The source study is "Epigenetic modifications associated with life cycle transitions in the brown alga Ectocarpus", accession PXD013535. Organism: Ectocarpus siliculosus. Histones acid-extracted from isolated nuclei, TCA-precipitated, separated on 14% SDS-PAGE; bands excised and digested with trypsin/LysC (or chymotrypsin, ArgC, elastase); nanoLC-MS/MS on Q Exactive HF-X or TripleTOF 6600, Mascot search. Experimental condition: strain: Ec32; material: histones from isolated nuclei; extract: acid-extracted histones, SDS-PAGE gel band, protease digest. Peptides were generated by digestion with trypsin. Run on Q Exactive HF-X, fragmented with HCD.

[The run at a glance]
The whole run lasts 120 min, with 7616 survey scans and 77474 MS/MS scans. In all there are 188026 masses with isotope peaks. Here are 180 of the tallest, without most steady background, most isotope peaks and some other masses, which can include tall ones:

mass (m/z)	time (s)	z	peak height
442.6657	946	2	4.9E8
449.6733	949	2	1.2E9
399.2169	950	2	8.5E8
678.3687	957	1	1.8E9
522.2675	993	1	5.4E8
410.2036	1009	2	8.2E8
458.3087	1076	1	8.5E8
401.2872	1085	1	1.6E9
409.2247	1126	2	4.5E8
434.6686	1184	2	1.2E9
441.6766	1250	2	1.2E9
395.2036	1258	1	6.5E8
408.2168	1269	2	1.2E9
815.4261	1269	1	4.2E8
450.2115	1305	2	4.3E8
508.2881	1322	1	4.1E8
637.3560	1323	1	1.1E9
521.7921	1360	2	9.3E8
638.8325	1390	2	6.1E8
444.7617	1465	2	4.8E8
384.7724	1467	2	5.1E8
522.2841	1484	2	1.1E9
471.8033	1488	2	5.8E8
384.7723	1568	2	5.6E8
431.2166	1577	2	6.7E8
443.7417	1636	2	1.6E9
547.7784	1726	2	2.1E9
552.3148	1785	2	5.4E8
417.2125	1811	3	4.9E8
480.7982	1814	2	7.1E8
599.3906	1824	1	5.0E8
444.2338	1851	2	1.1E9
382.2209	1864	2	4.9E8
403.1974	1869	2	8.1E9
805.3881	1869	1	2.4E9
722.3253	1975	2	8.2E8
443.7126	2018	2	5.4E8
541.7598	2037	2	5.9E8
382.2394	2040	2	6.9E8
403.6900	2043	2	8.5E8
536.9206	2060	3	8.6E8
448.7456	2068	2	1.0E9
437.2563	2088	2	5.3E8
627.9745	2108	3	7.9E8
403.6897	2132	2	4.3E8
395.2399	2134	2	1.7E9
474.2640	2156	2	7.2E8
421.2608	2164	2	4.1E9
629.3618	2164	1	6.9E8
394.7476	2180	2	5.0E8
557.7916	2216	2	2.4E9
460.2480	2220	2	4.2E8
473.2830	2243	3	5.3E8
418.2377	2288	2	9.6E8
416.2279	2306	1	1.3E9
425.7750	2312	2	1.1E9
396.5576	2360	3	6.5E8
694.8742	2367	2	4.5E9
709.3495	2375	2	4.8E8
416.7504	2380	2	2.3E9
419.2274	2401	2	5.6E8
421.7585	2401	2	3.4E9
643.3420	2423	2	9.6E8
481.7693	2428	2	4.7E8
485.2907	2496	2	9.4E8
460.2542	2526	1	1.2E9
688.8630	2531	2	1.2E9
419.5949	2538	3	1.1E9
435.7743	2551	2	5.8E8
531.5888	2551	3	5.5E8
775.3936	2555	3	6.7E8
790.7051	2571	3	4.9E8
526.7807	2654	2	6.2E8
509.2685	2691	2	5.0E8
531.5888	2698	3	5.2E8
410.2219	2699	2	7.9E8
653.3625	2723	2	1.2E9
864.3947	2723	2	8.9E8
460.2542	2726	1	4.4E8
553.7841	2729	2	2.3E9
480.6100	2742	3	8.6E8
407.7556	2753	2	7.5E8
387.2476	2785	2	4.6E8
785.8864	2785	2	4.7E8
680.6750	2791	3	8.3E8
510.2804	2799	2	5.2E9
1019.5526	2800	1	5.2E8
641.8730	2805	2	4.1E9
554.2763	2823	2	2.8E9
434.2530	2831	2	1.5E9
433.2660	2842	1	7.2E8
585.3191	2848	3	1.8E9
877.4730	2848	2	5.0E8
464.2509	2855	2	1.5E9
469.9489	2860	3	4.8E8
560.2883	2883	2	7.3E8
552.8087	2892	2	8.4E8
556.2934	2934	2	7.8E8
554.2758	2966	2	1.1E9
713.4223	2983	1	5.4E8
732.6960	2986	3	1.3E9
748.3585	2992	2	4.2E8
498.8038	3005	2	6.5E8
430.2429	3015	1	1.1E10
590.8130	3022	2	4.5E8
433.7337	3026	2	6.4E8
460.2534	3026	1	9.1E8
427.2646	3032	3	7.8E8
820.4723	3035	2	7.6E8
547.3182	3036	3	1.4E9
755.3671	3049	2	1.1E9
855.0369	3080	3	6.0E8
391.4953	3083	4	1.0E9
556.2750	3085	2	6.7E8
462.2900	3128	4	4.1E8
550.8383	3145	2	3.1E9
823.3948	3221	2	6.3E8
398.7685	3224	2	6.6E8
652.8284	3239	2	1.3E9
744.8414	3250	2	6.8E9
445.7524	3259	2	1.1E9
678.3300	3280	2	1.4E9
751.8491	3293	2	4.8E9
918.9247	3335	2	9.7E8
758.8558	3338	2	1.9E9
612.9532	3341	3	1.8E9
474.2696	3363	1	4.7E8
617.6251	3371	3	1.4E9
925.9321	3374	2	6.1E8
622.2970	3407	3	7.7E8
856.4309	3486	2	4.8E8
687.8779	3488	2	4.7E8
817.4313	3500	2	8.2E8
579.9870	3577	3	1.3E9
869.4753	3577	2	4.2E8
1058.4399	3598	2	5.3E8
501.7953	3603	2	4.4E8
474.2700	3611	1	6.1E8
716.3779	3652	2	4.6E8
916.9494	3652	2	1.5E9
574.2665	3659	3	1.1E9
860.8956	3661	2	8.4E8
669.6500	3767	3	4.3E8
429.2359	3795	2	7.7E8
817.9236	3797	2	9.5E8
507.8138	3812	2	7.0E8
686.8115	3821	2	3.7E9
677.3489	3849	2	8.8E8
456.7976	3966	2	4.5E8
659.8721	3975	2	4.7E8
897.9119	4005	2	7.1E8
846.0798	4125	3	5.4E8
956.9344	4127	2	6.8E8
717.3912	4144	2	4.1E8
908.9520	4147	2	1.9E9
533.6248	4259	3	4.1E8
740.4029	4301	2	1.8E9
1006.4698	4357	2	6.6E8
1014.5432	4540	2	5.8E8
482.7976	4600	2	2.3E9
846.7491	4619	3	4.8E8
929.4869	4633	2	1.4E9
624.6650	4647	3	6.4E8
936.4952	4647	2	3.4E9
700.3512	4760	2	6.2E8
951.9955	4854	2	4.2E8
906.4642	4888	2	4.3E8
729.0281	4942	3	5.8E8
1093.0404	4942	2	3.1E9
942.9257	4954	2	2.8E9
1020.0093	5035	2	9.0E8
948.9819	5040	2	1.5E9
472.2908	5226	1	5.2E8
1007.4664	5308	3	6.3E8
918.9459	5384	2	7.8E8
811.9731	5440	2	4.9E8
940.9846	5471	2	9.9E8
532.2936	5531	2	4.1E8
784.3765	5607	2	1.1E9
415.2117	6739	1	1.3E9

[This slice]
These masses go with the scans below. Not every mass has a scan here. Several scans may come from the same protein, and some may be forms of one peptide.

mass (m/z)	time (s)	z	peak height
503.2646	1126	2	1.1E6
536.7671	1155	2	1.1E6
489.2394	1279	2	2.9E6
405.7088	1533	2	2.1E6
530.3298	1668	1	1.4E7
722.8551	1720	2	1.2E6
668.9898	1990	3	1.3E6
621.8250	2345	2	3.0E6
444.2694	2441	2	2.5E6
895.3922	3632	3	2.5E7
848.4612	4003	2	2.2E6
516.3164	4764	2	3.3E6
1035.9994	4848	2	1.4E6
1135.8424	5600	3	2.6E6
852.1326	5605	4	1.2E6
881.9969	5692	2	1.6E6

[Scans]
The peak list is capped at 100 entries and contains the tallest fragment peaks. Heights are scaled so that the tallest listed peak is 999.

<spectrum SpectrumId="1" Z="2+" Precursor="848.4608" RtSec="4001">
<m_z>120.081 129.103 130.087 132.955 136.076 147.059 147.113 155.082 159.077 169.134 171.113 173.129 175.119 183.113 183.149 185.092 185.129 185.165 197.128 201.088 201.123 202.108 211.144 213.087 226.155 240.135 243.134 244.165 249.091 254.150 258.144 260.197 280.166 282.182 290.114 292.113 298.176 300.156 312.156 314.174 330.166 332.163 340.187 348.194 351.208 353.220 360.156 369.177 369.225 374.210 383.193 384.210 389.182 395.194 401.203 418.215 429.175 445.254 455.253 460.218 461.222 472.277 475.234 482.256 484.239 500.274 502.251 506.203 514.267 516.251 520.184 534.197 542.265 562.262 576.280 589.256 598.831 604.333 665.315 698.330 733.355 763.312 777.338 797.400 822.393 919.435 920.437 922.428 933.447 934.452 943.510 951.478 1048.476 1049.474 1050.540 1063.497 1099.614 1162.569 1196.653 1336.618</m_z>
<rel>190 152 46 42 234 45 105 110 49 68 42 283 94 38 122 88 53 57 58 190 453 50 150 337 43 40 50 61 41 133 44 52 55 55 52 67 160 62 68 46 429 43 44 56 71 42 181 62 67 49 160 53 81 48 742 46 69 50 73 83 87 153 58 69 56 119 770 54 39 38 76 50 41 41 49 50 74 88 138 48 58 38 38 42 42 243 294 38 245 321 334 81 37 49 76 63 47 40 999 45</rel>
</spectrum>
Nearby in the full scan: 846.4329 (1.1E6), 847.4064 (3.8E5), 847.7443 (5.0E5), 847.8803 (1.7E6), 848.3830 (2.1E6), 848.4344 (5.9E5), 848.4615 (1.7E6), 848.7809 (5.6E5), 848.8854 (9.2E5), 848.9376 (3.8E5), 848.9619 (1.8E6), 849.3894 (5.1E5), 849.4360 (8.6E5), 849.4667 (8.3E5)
Rank 1: SLEAVPGVPIETGAEVK
Certainty: 90%
From: Histone deacetylase (Esi_0147_0031, D7FKQ3)
Peak assignments: {"y(1)-H2O": 129.103, "y(1)-NH3": 130.087, "y(1)": 147.113, "a(2)": 173.129, "b(2)-H2O": 183.113, "b(2)": 201.123, "VPG internal": 254.150, "EAV internal": 300.156, "b(3)-H2O": 312.156, "LEA internal": 314.174, "b(3)": 330.166, "PIE internal": 340.187, "VPGV internal": 353.220, "b(4)-H2O": 383.193, "b(4)": 401.203, "a(5)": 472.277, "b(5)-H2O": 482.256, "b(5)": 500.274, "y(12) 2+": 598.831, "y(6)": 604.333, "y(9)": 943.510, "y(12)": 1196.653}

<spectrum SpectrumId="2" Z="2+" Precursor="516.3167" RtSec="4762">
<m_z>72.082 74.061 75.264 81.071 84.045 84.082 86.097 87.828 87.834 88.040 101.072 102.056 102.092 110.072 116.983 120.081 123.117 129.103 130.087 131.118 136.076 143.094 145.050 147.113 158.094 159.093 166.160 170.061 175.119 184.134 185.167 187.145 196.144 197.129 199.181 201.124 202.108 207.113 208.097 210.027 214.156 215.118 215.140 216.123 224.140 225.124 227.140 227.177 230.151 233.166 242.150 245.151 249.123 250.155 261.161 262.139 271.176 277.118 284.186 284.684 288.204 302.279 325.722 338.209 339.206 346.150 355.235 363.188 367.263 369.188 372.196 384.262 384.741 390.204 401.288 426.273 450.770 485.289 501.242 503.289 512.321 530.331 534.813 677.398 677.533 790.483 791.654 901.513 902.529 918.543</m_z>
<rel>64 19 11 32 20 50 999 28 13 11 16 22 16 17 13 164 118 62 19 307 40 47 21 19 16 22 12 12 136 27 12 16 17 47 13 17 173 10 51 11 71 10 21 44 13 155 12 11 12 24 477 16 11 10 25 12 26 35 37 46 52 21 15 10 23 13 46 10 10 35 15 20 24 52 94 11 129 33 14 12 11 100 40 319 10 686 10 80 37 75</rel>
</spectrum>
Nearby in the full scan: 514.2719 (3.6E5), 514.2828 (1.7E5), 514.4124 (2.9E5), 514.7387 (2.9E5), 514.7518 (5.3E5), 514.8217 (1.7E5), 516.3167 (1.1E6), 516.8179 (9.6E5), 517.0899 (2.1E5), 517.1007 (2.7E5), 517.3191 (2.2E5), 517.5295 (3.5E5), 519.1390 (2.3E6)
Rank 1: IQLFEILR
Certainty: 99%
From: Histone deacetylase (Esi_0147_0031, D7FKQ3)
Peak assignments: {"imm(E-H2O)": 84.045, "imm(L/I)": 86.097, "imm(Q)": 101.072, "imm(E)": 102.056, "imm(F)": 120.081, "y(1)-NH3": 158.094, "y(1)": 175.119, "IL-CO internal": 199.181, "a(2)": 214.156, "b(2)-H2O": 224.140, "b(2)-NH3": 225.124, "IL internal": 227.177, "LF-CO internal": 233.166, "b(2)": 242.150, "FE-CO internal": 249.123, "LF internal": 261.161, "y(2)-NH3": 271.176, "FE internal": 277.118, "y(2)": 288.204, "b(3)-NH3": 338.209, "y(5) 2+": 339.206, "b(3)": 355.235, "y(3)-NH3": 384.262, "LFE internal": 390.204, "y(3)": 401.288, "y(7)-H2O 2+": 450.770, "LFEI internal": 503.289, "y(4)-H2O": 512.321, "y(4)": 530.331, "y(5)": 677.398, "y(6)": 790.483, "y(7)-NH3": 901.513, "y(7)": 918.543}

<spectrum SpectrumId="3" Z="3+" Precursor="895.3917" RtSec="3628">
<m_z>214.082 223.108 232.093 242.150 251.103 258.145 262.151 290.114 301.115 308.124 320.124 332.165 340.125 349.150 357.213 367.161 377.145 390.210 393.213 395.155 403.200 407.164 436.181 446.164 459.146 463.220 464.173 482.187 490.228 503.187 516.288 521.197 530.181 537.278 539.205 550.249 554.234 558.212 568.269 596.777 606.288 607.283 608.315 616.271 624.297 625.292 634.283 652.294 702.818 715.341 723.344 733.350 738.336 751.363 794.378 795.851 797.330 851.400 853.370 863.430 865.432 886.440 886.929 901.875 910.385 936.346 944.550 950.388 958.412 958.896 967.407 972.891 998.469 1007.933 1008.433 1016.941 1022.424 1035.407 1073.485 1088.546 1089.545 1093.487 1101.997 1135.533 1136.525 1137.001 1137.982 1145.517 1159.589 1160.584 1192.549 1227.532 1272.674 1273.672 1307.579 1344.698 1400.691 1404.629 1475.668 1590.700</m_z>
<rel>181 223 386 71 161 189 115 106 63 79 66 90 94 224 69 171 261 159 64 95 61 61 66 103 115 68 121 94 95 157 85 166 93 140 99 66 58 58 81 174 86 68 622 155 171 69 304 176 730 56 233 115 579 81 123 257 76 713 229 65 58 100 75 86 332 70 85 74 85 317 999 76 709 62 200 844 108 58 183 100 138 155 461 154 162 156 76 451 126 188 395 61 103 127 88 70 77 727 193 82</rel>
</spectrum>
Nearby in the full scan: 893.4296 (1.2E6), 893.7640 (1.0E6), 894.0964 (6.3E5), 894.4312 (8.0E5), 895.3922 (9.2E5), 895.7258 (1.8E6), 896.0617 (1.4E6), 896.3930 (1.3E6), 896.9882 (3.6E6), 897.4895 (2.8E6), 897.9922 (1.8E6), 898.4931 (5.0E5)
Rank 1: unknown

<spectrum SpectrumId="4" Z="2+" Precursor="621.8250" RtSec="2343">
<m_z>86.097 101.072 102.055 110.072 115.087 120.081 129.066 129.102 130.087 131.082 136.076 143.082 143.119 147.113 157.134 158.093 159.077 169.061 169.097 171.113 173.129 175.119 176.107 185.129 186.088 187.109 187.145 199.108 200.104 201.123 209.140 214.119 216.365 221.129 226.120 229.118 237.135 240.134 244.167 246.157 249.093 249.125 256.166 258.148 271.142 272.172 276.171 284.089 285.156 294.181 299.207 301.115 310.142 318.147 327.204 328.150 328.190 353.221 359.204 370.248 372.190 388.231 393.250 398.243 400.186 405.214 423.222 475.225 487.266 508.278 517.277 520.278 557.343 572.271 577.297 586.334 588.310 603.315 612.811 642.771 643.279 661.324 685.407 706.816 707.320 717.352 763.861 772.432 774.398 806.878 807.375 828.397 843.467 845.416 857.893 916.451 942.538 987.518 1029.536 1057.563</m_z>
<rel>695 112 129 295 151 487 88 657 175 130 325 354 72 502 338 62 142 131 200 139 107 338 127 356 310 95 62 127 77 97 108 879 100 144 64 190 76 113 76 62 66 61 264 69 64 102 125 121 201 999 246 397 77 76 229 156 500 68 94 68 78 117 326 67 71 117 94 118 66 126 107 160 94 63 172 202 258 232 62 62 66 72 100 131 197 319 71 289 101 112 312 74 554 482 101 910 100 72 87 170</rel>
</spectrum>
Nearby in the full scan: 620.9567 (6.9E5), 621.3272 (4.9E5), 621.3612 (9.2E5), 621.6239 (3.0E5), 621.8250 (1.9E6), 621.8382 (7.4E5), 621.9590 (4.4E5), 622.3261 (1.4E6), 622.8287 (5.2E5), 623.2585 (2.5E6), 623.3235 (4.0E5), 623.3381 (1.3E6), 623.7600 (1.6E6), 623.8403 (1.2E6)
Rank 1: GQDVASVVQSPR
Certainty: 99%
From: ABC transporter-like (Esi_0120_0048, D7FIH0)
Peak assignments: {"imm(Q)": 101.072, "a(2)": 158.093, "b(2)-NH3": 169.061, "y(1)": 175.119, "b(2)": 186.088, "y(2)": 272.172, "b(3)-NH3": 284.089, "b(3)": 301.115, "y(3)": 359.204, "a(4)": 372.190, "b(4)": 400.186, "y(4)": 487.266, "y(10)-H2O 2+": 520.278, "y(5)": 586.334, "y(6)": 685.407, "y(7)": 772.432, "y(8)": 843.467, "y(9)": 942.538, "y(10)": 1057.563}
Probably co-isolated: AAAIAQEAEAAAR (2+, m/z 621.83): b(2) 143.082, b(3) 214.119, y(2) 246.157, b(4) 327.204, y(4) 388.231, b(5) 398.243, y(5) 517.277, y(6) 588.310, y(7) 717.352, y(8) 845.416, y(9) 916.451, y(10) 1029.536

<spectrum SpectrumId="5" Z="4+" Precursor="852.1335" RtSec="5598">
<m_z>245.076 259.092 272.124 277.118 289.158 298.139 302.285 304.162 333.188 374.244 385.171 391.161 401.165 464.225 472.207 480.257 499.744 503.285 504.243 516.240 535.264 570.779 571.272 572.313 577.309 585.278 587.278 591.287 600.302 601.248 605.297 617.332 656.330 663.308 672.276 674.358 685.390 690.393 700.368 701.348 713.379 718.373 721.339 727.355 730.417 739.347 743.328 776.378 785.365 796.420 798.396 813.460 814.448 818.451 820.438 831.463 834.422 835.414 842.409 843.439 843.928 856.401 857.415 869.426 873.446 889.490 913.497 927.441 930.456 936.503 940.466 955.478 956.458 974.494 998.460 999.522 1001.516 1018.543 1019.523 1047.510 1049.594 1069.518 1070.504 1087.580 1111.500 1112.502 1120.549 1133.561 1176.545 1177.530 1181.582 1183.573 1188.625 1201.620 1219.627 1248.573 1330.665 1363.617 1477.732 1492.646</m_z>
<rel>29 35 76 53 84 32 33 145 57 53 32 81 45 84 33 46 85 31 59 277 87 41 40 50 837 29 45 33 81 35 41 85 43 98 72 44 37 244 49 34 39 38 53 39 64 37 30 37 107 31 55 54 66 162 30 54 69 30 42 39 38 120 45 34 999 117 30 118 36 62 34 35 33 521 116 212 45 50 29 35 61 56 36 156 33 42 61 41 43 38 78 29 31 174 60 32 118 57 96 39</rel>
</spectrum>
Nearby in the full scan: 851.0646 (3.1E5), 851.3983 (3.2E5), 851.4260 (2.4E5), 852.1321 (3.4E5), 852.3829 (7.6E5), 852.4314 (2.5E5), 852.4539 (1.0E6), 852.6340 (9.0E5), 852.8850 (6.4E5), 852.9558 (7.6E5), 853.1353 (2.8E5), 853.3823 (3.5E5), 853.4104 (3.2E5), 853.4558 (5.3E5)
Rank 1: AEAEAEALAAAAAASEVEEEEDDDEAQLPFSAR
Certainty: 99%
From: ABC transporter-like (Esi_0120_0048, D7FIH0)
Peak assignments: {"b(3)": 272.124, "y(5) 2+": 289.158, "y(3)": 333.188, "b(4)": 401.165, "b(5)": 472.207, "y(4)": 480.257, "y(5)": 577.309, "b(6)": 601.248, "b(7)": 672.276, "y(6)": 690.393, "b(8)": 785.365, "y(7)": 818.451, "b(9)": 856.401, "y(8)": 889.490, "b(10)": 927.441, "b(11)": 998.460, "y(9)-NH3": 1001.516, "y(9)": 1018.543, "b(12)": 1069.518, "y(10)": 1133.561, "y(11)": 1248.573, "y(12)": 1363.617, "y(13)": 1492.646}
Probably co-isolated: ILFENLTPLFPDER (2+, m/z 852.45): y(2) 304.162, b(3) 374.244, b(4) 503.285, y(4) 516.240, b(5) 617.332, y(5) 663.308, b(6) 730.417, b(7) 831.463, y(7) 873.446, y(8) 974.494, y(9) 1087.580, y(10) 1201.620, y(11) 1330.665, y(12) 1477.732

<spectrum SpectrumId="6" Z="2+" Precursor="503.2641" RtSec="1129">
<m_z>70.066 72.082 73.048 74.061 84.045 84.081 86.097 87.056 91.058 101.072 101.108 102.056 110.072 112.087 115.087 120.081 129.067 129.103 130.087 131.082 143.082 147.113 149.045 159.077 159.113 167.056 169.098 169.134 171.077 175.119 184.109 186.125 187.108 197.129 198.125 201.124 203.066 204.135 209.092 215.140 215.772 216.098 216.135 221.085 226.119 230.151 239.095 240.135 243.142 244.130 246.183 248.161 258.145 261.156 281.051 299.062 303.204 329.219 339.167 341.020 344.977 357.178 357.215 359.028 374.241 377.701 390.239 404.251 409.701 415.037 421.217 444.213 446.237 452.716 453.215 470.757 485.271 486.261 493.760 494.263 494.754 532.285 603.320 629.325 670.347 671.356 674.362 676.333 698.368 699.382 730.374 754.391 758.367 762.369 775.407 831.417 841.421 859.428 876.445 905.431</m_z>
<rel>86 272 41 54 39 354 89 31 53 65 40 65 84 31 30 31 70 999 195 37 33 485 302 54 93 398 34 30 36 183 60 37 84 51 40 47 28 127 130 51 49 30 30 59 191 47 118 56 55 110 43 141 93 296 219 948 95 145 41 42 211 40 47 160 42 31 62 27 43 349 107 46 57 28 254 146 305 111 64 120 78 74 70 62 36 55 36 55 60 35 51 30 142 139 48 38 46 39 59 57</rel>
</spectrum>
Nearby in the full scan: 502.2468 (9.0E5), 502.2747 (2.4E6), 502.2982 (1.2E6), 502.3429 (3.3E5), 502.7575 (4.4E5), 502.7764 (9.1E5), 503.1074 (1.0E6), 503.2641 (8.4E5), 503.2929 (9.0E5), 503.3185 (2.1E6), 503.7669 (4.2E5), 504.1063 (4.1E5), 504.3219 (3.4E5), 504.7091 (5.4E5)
Rank 1: RETLEETK
Certainty: 25%
From: Histone deacetylase (Esi_0147_0031, D7FKQ3), if the peptide is right
Peak assignments: {"imm(T)": 74.061, "imm(E-H2O)": 84.045, "imm(K-NH3)": 84.081, "imm(L/I)": 86.097, "imm(K)": 101.108, "imm(E)": 102.056, "imm(R-NH3)": 112.087, "y(1)-H2O": 129.103, "y(1)-NH3": 130.087, "y(1)": 147.113, "y(2)-H2O": 230.151, "y(2)": 248.161, "precursor-H2O 2+": 494.263, "precursor-NH3 2+": 494.754, "b(5)": 629.325, "a(6)": 730.374, "b(6)": 758.367, "y(7)-H2O": 831.417, "b(7)-H2O": 841.421, "b(7)": 859.428}

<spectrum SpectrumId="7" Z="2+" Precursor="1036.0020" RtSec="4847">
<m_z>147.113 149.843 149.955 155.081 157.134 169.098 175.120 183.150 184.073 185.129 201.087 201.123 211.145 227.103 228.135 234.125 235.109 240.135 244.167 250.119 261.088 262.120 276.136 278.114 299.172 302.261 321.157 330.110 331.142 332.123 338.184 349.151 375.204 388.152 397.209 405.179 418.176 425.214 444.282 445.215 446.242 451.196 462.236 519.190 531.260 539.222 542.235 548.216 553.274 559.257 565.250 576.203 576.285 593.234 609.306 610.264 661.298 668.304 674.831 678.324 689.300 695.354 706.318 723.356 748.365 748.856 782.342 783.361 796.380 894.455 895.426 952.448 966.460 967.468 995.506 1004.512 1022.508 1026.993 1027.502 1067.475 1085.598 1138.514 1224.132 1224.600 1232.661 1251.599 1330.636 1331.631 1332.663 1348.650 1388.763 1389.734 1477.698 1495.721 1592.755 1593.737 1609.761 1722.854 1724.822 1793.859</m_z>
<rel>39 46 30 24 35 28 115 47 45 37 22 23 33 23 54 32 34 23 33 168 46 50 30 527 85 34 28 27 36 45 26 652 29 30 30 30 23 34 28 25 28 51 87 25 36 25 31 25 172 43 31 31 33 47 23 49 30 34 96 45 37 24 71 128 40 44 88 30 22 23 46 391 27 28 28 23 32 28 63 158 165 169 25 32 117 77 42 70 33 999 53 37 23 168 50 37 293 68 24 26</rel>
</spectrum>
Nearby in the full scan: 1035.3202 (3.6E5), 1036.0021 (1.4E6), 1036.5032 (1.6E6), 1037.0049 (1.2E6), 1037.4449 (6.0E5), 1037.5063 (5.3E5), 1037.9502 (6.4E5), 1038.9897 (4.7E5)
Rank 1: NYAINFPLADGINDQSYR
Certainty: 99%
From: Histone deacetylase (Esi_0147_0031, D7FKQ3)
Peak assignments: {"AI-CO internal": 157.134, "y(1)": 175.120, "PL-CO internal": 183.150, "AI internal": 185.129, "PL internal": 211.145, "IN internal": 228.135, "NF-CO internal": 234.125, "YA internal": 235.109, "a(2)": 250.119, "b(2)-NH3": 261.088, "NF internal": 262.120, "b(2)": 278.114, "AIN internal": 299.172, "a(3)": 321.157, "b(3)-H2O": 331.142, "b(3)-NH3": 332.123, "y(2)": 338.184, "b(3)": 349.151, "INF internal": 375.204, "PLAD internal": 397.209, "y(3)": 425.214, "AINF internal": 446.242, "b(4)": 462.236, "y(4)": 553.274, "b(5)-NH3": 559.257, "b(5)": 576.285, "y(5)": 668.304, "y(12) 2+": 674.831, "b(6)-NH3": 706.318, "y(13) 2+": 748.365, "y(6)": 782.342, "y(14)-H2O 2+": 796.380, "y(7)": 895.426, "y(8)": 952.448, "b(9)": 1004.512, "precursor-H2O 2+": 1026.993, "precursor-H2O 2+ iso1": 1027.502, "y(9)": 1067.475, "y(10)": 1138.514, "y(11)": 1251.599, "y(12)-H2O": 1330.636, "y(12)-NH3": 1331.631, "y(12)": 1348.650, "y(13)-H2O": 1477.698, "y(13)": 1495.721, "y(14)": 1609.761, "y(15)": 1722.854}

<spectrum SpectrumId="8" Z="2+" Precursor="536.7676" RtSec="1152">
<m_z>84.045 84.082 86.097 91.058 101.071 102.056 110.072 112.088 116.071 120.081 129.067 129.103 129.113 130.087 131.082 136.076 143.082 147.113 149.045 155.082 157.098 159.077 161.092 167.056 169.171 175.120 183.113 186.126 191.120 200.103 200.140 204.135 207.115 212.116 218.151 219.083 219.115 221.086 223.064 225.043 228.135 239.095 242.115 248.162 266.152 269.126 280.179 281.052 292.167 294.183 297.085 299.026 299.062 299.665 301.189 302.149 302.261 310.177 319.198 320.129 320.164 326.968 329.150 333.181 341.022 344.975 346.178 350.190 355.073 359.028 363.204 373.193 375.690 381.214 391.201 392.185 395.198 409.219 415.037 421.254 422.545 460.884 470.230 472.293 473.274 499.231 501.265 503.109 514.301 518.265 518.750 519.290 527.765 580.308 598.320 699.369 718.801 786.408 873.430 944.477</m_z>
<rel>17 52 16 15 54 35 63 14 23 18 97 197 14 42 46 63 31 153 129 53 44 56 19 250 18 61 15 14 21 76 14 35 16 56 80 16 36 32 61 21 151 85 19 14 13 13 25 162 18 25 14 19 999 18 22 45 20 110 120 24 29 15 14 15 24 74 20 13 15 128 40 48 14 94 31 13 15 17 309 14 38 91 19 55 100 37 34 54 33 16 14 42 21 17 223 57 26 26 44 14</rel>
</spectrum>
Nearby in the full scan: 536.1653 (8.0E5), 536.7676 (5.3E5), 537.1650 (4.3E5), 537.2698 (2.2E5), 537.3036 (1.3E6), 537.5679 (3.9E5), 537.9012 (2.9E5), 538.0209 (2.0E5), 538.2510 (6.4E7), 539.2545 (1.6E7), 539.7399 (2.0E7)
Rank 1: GAASSTPPAEGK
Certainty: 99%
From: ABC transporter-like (Esi_0120_0048, D7FIH0)
Peak assignments: {"imm(E-H2O)": 84.045, "imm(K-NH3)": 84.082, "a(2)": 101.071, "imm(E)": 102.056, "b(2)": 129.067, "y(1)-H2O": 129.103, "y(1)-NH3": 130.087, "y(1)": 147.113, "y(2)-H2O": 186.126, "b(3)": 200.103, "y(2)": 204.135, "b(4)-H2O": 269.126, "y(6) 2+": 299.665, "y(3)": 333.181, "y(7) 2+": 350.190, "y(5)": 501.265, "precursor-H2O 2+": 527.765, "y(6)-H2O": 580.308, "y(6)": 598.320, "y(7)": 699.369, "y(8)": 786.408, "y(9)": 873.430, "y(10)": 944.477}

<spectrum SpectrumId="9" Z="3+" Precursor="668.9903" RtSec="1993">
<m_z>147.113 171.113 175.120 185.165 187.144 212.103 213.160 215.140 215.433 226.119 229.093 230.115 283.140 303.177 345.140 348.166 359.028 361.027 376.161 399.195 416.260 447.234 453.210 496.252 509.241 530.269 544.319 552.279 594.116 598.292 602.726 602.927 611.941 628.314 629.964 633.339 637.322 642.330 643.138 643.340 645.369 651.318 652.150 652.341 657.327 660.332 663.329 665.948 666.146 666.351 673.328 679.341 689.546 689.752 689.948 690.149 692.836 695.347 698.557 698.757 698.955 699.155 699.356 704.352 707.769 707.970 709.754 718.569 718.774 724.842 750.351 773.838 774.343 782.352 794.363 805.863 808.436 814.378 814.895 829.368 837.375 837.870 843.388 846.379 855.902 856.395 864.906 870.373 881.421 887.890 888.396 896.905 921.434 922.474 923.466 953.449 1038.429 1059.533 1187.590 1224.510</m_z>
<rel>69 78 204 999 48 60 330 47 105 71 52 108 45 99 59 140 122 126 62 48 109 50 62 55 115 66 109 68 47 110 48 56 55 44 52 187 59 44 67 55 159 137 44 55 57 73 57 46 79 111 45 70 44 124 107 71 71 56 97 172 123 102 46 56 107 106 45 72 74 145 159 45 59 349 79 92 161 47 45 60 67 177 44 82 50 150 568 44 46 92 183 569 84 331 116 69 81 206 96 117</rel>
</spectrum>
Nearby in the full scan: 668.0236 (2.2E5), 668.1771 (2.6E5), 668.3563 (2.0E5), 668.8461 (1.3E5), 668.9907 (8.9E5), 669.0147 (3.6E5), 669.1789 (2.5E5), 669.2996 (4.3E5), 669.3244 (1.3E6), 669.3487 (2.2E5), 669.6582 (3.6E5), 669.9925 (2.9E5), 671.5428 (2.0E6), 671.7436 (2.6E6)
Rank 1: VITQDNM(ox)QHNYTQLQR
Certainty: 99%
From: Histone deacetylase (Esi_0147_0031, D7FKQ3)
Peak assignments: {"y(1)": 175.120, "a(2)": 185.165, "IT-CO internal": 187.144, "TQ-H2O internal": 212.103, "b(2)": 213.160, "IT internal": 215.140, "TQ internal": 230.115, "y(2)": 303.177, "TQD internal": 345.140, "y(3)": 416.260, "y(8) 2+": 530.269, "y(4)": 544.319, "y(5)": 645.369, "y(11)-CH4SO 2+": 692.836, "y(11) 2+": 724.842, "y(12)-CH4SO 2+": 750.351, "y(12)-NH3 2+": 773.838, "y(12)-NH3 2+ iso1": 774.343, "y(12) 2+": 782.352, "y(6)": 808.436, "y(13)-CH4SO 2+": 814.378, "y(13)-H2O 2+": 837.375, "y(13)-NH3 2+": 837.870, "b(14)-NH3 2+": 843.388, "y(13) 2+": 846.379, "y(14)-CH4SO 2+": 864.906, "y(14)-H2O 2+": 887.890, "y(14)-NH3 2+": 888.396, "y(14) 2+": 896.905, "y(7)": 922.474, "y(15) 2+": 953.449, "y(8)": 1059.533, "y(9)": 1187.590}

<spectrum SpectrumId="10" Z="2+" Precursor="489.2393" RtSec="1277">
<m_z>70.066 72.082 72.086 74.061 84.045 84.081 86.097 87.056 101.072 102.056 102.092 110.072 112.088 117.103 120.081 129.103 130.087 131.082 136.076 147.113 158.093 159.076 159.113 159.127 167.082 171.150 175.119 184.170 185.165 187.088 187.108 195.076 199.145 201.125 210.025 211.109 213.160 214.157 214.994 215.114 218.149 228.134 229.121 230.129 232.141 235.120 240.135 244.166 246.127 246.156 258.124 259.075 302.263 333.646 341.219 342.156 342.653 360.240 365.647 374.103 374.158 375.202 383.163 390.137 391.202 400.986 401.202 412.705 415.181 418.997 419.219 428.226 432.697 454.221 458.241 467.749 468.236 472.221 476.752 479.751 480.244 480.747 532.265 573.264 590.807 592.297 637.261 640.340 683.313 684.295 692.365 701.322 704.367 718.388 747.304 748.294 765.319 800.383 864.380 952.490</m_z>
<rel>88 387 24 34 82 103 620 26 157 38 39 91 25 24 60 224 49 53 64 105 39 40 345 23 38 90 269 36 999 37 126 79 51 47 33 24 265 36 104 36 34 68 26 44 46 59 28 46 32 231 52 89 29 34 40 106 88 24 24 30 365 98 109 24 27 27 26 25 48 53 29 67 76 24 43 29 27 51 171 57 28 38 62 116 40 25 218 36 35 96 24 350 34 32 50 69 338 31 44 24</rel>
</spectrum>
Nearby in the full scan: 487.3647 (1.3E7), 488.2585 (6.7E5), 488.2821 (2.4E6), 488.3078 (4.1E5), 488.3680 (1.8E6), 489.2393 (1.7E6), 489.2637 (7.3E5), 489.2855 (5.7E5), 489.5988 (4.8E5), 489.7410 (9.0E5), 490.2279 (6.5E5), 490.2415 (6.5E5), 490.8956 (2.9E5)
Rank 1: LVQM(ox)DEAR
Certainty: 99%
From: ABC transporter-like (Esi_0120_0048, D7FIH0)
Peak assignments: {"imm(V)": 72.082, "imm(E-H2O)": 84.045, "imm(L/I)": 86.097, "imm(Q)": 101.072, "imm(E)": 102.056, "imm(R-NH3)": 112.088, "y(1)-NH3": 158.093, "y(1)": 175.119, "a(2)": 185.165, "b(2)": 213.160, "VQ internal": 228.134, "y(2)": 246.156, "b(3)": 341.219, "y(6)-H2O 2+": 374.158, "y(3)": 375.202, "y(6) 2+": 383.163, "y(7) 2+": 432.697, "y(4)-H2O": 472.221, "y(5)-CH4SO": 573.264, "y(5)": 637.261, "y(6)-CH4SO": 701.322, "y(6)-H2O": 747.304, "y(6)-NH3": 748.294, "y(6)": 765.319, "y(7)": 864.380}

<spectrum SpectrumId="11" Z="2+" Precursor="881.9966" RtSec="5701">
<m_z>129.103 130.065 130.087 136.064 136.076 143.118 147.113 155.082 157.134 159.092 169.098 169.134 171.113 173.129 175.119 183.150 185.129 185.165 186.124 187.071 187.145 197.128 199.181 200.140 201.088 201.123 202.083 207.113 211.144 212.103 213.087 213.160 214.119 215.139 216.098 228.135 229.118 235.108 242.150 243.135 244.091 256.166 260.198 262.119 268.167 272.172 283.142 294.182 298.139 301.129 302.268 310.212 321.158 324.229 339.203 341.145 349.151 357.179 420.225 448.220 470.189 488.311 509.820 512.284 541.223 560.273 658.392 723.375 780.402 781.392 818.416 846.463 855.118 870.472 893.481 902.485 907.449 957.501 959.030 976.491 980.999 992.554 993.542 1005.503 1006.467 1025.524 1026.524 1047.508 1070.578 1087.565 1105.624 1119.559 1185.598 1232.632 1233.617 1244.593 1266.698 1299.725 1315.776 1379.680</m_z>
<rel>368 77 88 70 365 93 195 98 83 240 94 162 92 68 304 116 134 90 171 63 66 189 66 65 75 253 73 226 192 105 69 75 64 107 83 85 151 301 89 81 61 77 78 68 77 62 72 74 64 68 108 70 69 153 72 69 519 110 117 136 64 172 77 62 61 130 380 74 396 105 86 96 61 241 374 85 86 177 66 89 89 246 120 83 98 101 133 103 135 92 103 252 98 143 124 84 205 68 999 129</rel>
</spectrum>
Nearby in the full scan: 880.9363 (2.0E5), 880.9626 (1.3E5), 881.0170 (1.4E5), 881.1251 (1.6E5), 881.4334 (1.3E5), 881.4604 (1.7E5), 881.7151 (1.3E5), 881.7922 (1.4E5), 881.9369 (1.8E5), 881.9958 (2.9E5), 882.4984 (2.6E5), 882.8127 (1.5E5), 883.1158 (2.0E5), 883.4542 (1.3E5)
Rank 1: SFNVPLLVLGGGGYTLR
Certainty: 99%
From: Histone deacetylase (Esi_0147_0031, D7FKQ3)
Peak assignments: {"imm(Y)": 136.076, "y(1)": 175.119, "a(2)": 207.113, "LGG internal": 228.135, "b(2)": 235.108, "VPL internal": 310.212, "a(3)": 321.158, "PLL internal": 324.229, "b(3)": 349.151, "a(4)": 420.225, "b(4)": 448.220, "y(13) 2+": 658.392, "y(7)": 723.375, "y(8)": 780.402, "y(9)": 893.481, "y(10)": 992.554, "y(13)": 1315.776}

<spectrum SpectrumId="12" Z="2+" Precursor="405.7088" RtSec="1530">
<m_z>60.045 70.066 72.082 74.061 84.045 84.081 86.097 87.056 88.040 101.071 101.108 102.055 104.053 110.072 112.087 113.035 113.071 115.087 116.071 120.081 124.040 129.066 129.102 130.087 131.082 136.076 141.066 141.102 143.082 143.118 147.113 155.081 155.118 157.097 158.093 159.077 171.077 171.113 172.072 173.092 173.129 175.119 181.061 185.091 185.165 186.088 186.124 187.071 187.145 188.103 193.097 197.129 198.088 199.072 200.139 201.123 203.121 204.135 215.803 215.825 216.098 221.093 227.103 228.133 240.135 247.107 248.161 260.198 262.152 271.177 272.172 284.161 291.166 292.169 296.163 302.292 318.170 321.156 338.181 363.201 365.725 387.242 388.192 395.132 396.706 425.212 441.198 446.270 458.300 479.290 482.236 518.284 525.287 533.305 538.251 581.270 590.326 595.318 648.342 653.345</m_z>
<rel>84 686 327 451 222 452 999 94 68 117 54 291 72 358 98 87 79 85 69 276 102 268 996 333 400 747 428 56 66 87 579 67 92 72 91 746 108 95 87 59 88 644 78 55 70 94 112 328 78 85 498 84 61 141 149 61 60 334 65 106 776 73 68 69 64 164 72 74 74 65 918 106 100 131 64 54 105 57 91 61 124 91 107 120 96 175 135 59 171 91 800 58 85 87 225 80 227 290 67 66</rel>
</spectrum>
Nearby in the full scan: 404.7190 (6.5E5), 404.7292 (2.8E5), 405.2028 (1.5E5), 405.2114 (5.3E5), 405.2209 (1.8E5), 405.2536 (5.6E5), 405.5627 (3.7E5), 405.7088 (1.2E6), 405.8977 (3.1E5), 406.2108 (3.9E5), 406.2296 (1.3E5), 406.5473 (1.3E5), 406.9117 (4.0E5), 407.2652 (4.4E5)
Rank 1: GYGSAISR
Certainty: 65%
From: a variant or close relative of ABC transporter-like (Esi_0120_0048, D7FIH0), if the peptide is right
Peak assignments: {"imm(S)": 60.045, "imm(L/I)": 86.097, "imm(R-NH3)": 112.087, "imm(Y)": 136.076, "y(1)-NH3": 158.093, "y(1)": 175.119, "a(2)": 193.097, "b(2)": 221.093, "y(2)": 262.152, "precursor-H2O 2+": 396.706, "y(4)": 446.270, "y(5)": 533.305, "y(6)": 590.326}

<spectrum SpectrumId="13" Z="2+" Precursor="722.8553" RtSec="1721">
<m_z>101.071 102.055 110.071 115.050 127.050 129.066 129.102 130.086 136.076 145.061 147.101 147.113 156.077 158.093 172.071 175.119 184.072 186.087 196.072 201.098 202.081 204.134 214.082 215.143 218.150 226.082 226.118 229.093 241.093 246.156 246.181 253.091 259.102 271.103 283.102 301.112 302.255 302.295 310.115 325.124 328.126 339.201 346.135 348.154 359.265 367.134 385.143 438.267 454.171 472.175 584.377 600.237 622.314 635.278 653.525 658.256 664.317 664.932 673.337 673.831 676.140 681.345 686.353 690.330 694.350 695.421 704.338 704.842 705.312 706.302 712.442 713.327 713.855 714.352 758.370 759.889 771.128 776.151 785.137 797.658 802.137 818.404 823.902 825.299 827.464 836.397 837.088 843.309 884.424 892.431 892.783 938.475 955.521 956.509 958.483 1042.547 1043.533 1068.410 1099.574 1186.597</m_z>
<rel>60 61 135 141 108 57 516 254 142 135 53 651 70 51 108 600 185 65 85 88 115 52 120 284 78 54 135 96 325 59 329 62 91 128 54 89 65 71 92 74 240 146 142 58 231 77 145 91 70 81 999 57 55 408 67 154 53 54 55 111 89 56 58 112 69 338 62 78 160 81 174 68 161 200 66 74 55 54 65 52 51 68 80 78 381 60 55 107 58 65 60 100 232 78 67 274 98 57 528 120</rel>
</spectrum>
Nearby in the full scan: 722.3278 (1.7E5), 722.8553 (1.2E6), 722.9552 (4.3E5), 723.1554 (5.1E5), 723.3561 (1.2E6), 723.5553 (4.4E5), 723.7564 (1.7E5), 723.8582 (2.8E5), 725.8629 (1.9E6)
Rank 1: GGSGSGSQDQPQLVK
Certainty: 99%
From: Uncharacterized protein (Esi_0092_0095, D7G8Y0)
Peak assignments: {"imm(Q)": 101.071, "b(2)": 115.050, "GS-H2O internal": 127.050, "y(1)-H2O": 129.102, "y(1)-NH3": 130.086, "GS internal": 145.061, "y(1)": 147.113, "b(3)-H2O": 184.072, "b(3)": 202.081, "QP internal": 226.118, "b(4)-H2O": 241.093, "y(2)": 246.181, "b(4)": 259.102, "b(5)-H2O": 328.126, "PQL internal": 339.201, "b(5)": 346.135, "y(3)": 359.265, "b(6)-H2O": 385.143, "PQLV internal": 438.267, "b(7)-H2O": 472.175, "y(5)": 584.377, "b(8)-H2O": 600.237, "y(12) 2+": 622.314, "y(14) 2+": 694.350, "y(6)-NH3": 695.421, "y(6)": 712.442, "precursor-H2O 2+": 713.855, "precursor-NH3 2+": 714.352, "y(7)": 827.464, "b(10)-H2O": 843.309, "y(8)": 955.521, "y(9)": 1042.547, "y(10)": 1099.574, "y(11)": 1186.597}

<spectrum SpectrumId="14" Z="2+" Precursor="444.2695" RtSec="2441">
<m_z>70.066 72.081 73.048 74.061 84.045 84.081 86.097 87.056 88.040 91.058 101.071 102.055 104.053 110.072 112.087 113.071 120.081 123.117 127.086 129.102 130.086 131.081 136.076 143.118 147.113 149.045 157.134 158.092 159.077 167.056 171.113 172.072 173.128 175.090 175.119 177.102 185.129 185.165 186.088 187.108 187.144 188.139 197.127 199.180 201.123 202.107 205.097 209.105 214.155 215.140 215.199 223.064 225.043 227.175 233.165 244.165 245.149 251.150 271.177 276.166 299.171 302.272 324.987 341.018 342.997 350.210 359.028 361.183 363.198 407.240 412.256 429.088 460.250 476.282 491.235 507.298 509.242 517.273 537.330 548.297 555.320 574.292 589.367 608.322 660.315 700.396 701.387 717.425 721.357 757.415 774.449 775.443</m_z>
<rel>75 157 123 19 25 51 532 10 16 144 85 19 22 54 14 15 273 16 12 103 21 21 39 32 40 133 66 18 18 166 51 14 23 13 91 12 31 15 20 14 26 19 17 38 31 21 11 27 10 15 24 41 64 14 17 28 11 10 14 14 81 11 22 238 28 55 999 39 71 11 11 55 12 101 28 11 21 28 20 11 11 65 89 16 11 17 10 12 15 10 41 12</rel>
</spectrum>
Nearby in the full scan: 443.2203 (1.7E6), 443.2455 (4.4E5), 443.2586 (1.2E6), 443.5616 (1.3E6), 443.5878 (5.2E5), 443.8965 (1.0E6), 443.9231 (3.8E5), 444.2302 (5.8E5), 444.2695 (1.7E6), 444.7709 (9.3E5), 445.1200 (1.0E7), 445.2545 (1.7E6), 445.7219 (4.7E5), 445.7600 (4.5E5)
Rank 1: IGQLLSTR
Certainty: 98%
From: ABC transporter-like (Esi_0120_0048, D7FIH0)
Peak assignments: {"imm(T)": 74.061, "imm(Q-NH3)": 84.045, "imm(L/I)": 86.097, "imm(Q)": 101.071, "imm(R-NH3)": 112.087, "a(2)": 143.118, "y(1)-NH3": 158.092, "b(2)": 171.113, "y(1)": 175.119, "a(3)": 271.177, "y(2)": 276.166, "b(3)": 299.171, "y(6)-H2O 2+": 350.210, "y(3)": 363.198, "b(4)": 412.256, "y(4)": 476.282, "y(5)": 589.367, "y(6)-NH3": 700.396, "y(6)": 717.425, "y(7)-NH3": 757.415, "y(7)": 774.449}
Probably co-isolated: AHGGVSVFGGVGER (3+, m/z 443.56): b(2) 209.105, y(3) 361.183, y(4) 460.250, y(5) 517.273, y(6) 574.292

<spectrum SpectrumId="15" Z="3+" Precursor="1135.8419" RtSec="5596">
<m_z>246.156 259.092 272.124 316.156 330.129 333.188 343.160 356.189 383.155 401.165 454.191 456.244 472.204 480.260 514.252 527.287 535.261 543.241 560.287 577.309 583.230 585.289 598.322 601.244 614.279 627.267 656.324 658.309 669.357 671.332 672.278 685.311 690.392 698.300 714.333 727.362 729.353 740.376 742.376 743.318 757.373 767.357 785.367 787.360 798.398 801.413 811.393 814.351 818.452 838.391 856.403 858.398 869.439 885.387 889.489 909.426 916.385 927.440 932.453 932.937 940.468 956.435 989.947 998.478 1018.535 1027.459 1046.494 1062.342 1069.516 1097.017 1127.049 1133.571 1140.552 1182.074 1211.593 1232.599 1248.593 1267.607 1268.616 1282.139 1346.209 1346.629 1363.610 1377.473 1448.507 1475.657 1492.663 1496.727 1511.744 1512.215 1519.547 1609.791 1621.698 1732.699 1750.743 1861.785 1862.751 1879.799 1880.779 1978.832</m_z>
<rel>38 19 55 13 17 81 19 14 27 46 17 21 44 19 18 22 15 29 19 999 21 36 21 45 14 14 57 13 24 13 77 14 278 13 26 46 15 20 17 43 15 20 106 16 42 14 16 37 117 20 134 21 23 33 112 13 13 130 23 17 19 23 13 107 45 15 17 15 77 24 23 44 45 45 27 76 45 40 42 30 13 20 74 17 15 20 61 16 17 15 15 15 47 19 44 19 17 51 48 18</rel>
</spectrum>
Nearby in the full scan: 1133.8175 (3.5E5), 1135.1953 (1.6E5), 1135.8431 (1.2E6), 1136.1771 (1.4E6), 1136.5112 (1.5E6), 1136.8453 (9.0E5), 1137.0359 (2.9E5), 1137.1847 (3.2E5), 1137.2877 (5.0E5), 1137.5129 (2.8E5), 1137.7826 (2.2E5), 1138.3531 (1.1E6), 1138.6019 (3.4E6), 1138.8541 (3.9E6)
Same neutral mass as scan 5, at another charge and at about the same time. The peaks in common include that scan's y(5), y(6), y(7), y(8), y(9), y(11), y(12) and y(13).
Rank 1: AEAEAEALAAAAAASEVEEEEDDDEAQLPFSAR
Certainty: 99%
From: ABC transporter-like (Esi_0120_0048, D7FIH0)
Peak assignments: {"y(2)": 246.156, "EE internal": 259.092, "b(3)": 272.124, "EAE internal": 330.129, "y(3)": 333.188, "b(4)-H2O": 383.155, "b(4)": 401.165, "b(5)-H2O": 454.191, "b(5)": 472.204, "y(4)": 480.260, "y(5)-NH3": 560.287, "y(5)": 577.309, "b(6)-H2O": 583.230, "b(6)": 601.244, "b(7)": 672.278, "y(6)": 690.392, "a(8)": 757.373, "b(8)-H2O": 767.357, "b(8)": 785.367, "y(7)": 818.452, "b(9)-H2O": 838.391, "b(9)": 856.403, "y(8)": 889.489, "b(10)-H2O": 909.426, "b(10)": 927.440, "b(11)": 998.478, "y(9)": 1018.535, "b(12)": 1069.516, "b(13)": 1140.552, "b(14)": 1211.593, "y(11)": 1248.593, "y(12)": 1363.610, "y(13)": 1492.663, "y(14)": 1621.698, "y(15)": 1750.743, "y(16)-H2O": 1861.785, "y(16)-NH3": 1862.751, "y(16)": 1879.799, "y(17)": 1978.832}

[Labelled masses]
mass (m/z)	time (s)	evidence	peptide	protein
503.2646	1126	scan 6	RETLEETK (only a guess)	Histone deacetylase (D7FKQ3), if the peptide is right
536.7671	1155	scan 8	GAASSTPPAEGK	ABC transporter-like (D7FIH0)
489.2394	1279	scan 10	LVQM(ox)DEAR	ABC transporter-like (D7FIH0)
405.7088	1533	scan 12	GYGSAISR (uncertain)	a variant or close relative of ABC transporter-like (D7FIH0), if the peptide is right
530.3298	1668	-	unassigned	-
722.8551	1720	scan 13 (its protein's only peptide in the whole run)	GGSGSGSQDQPQLVK	Uncharacterized protein (D7G8Y0) (rests on one peptide)
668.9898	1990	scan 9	VITQDNM(ox)QHNYTQLQR	Histone deacetylase (D7FKQ3)
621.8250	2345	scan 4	GQDVASVVQSPR	ABC transporter-like (D7FIH0)
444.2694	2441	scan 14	IGQLLSTR	ABC transporter-like (D7FIH0)
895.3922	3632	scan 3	unassigned	-
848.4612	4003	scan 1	SLEAVPGVPIETGAEVK	Histone deacetylase (D7FKQ3)
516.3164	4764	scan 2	IQLFEILR	Histone deacetylase (D7FKQ3)
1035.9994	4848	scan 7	NYAINFPLADGINDQSYR	Histone deacetylase (D7FKQ3)
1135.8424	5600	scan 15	AEAEAEALAAAAAASEVEEEEDDDEAQLPFSAR	ABC transporter-like (D7FIH0)
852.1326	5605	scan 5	AEAEAEALAAAAAASEVEEEEDDDEAQLPFSAR	ABC transporter-like (D7FIH0)
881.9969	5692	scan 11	SFNVPLLVLGGGGYTLR	Histone deacetylase (D7FKQ3)

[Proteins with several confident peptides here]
- Scans 1, 2, 7, 9 and 11: 5 peptides of Histone deacetylase (Esi_0147_0031, D7FKQ3). These scans cover residues 82-97, 225-242, 294-310 and 368-392 of its 447 residues. Scan 6 may belong here too.
- Scans 4, 5, 8, 10, 14 and 15: 5 peptides of ABC transporter-like (Esi_0120_0048, D7FIH0). These scans cover residues 116-127, 231-263, 293-300, 326-333 and 729-740 of its 888 residues. Scan 12 may belong here too.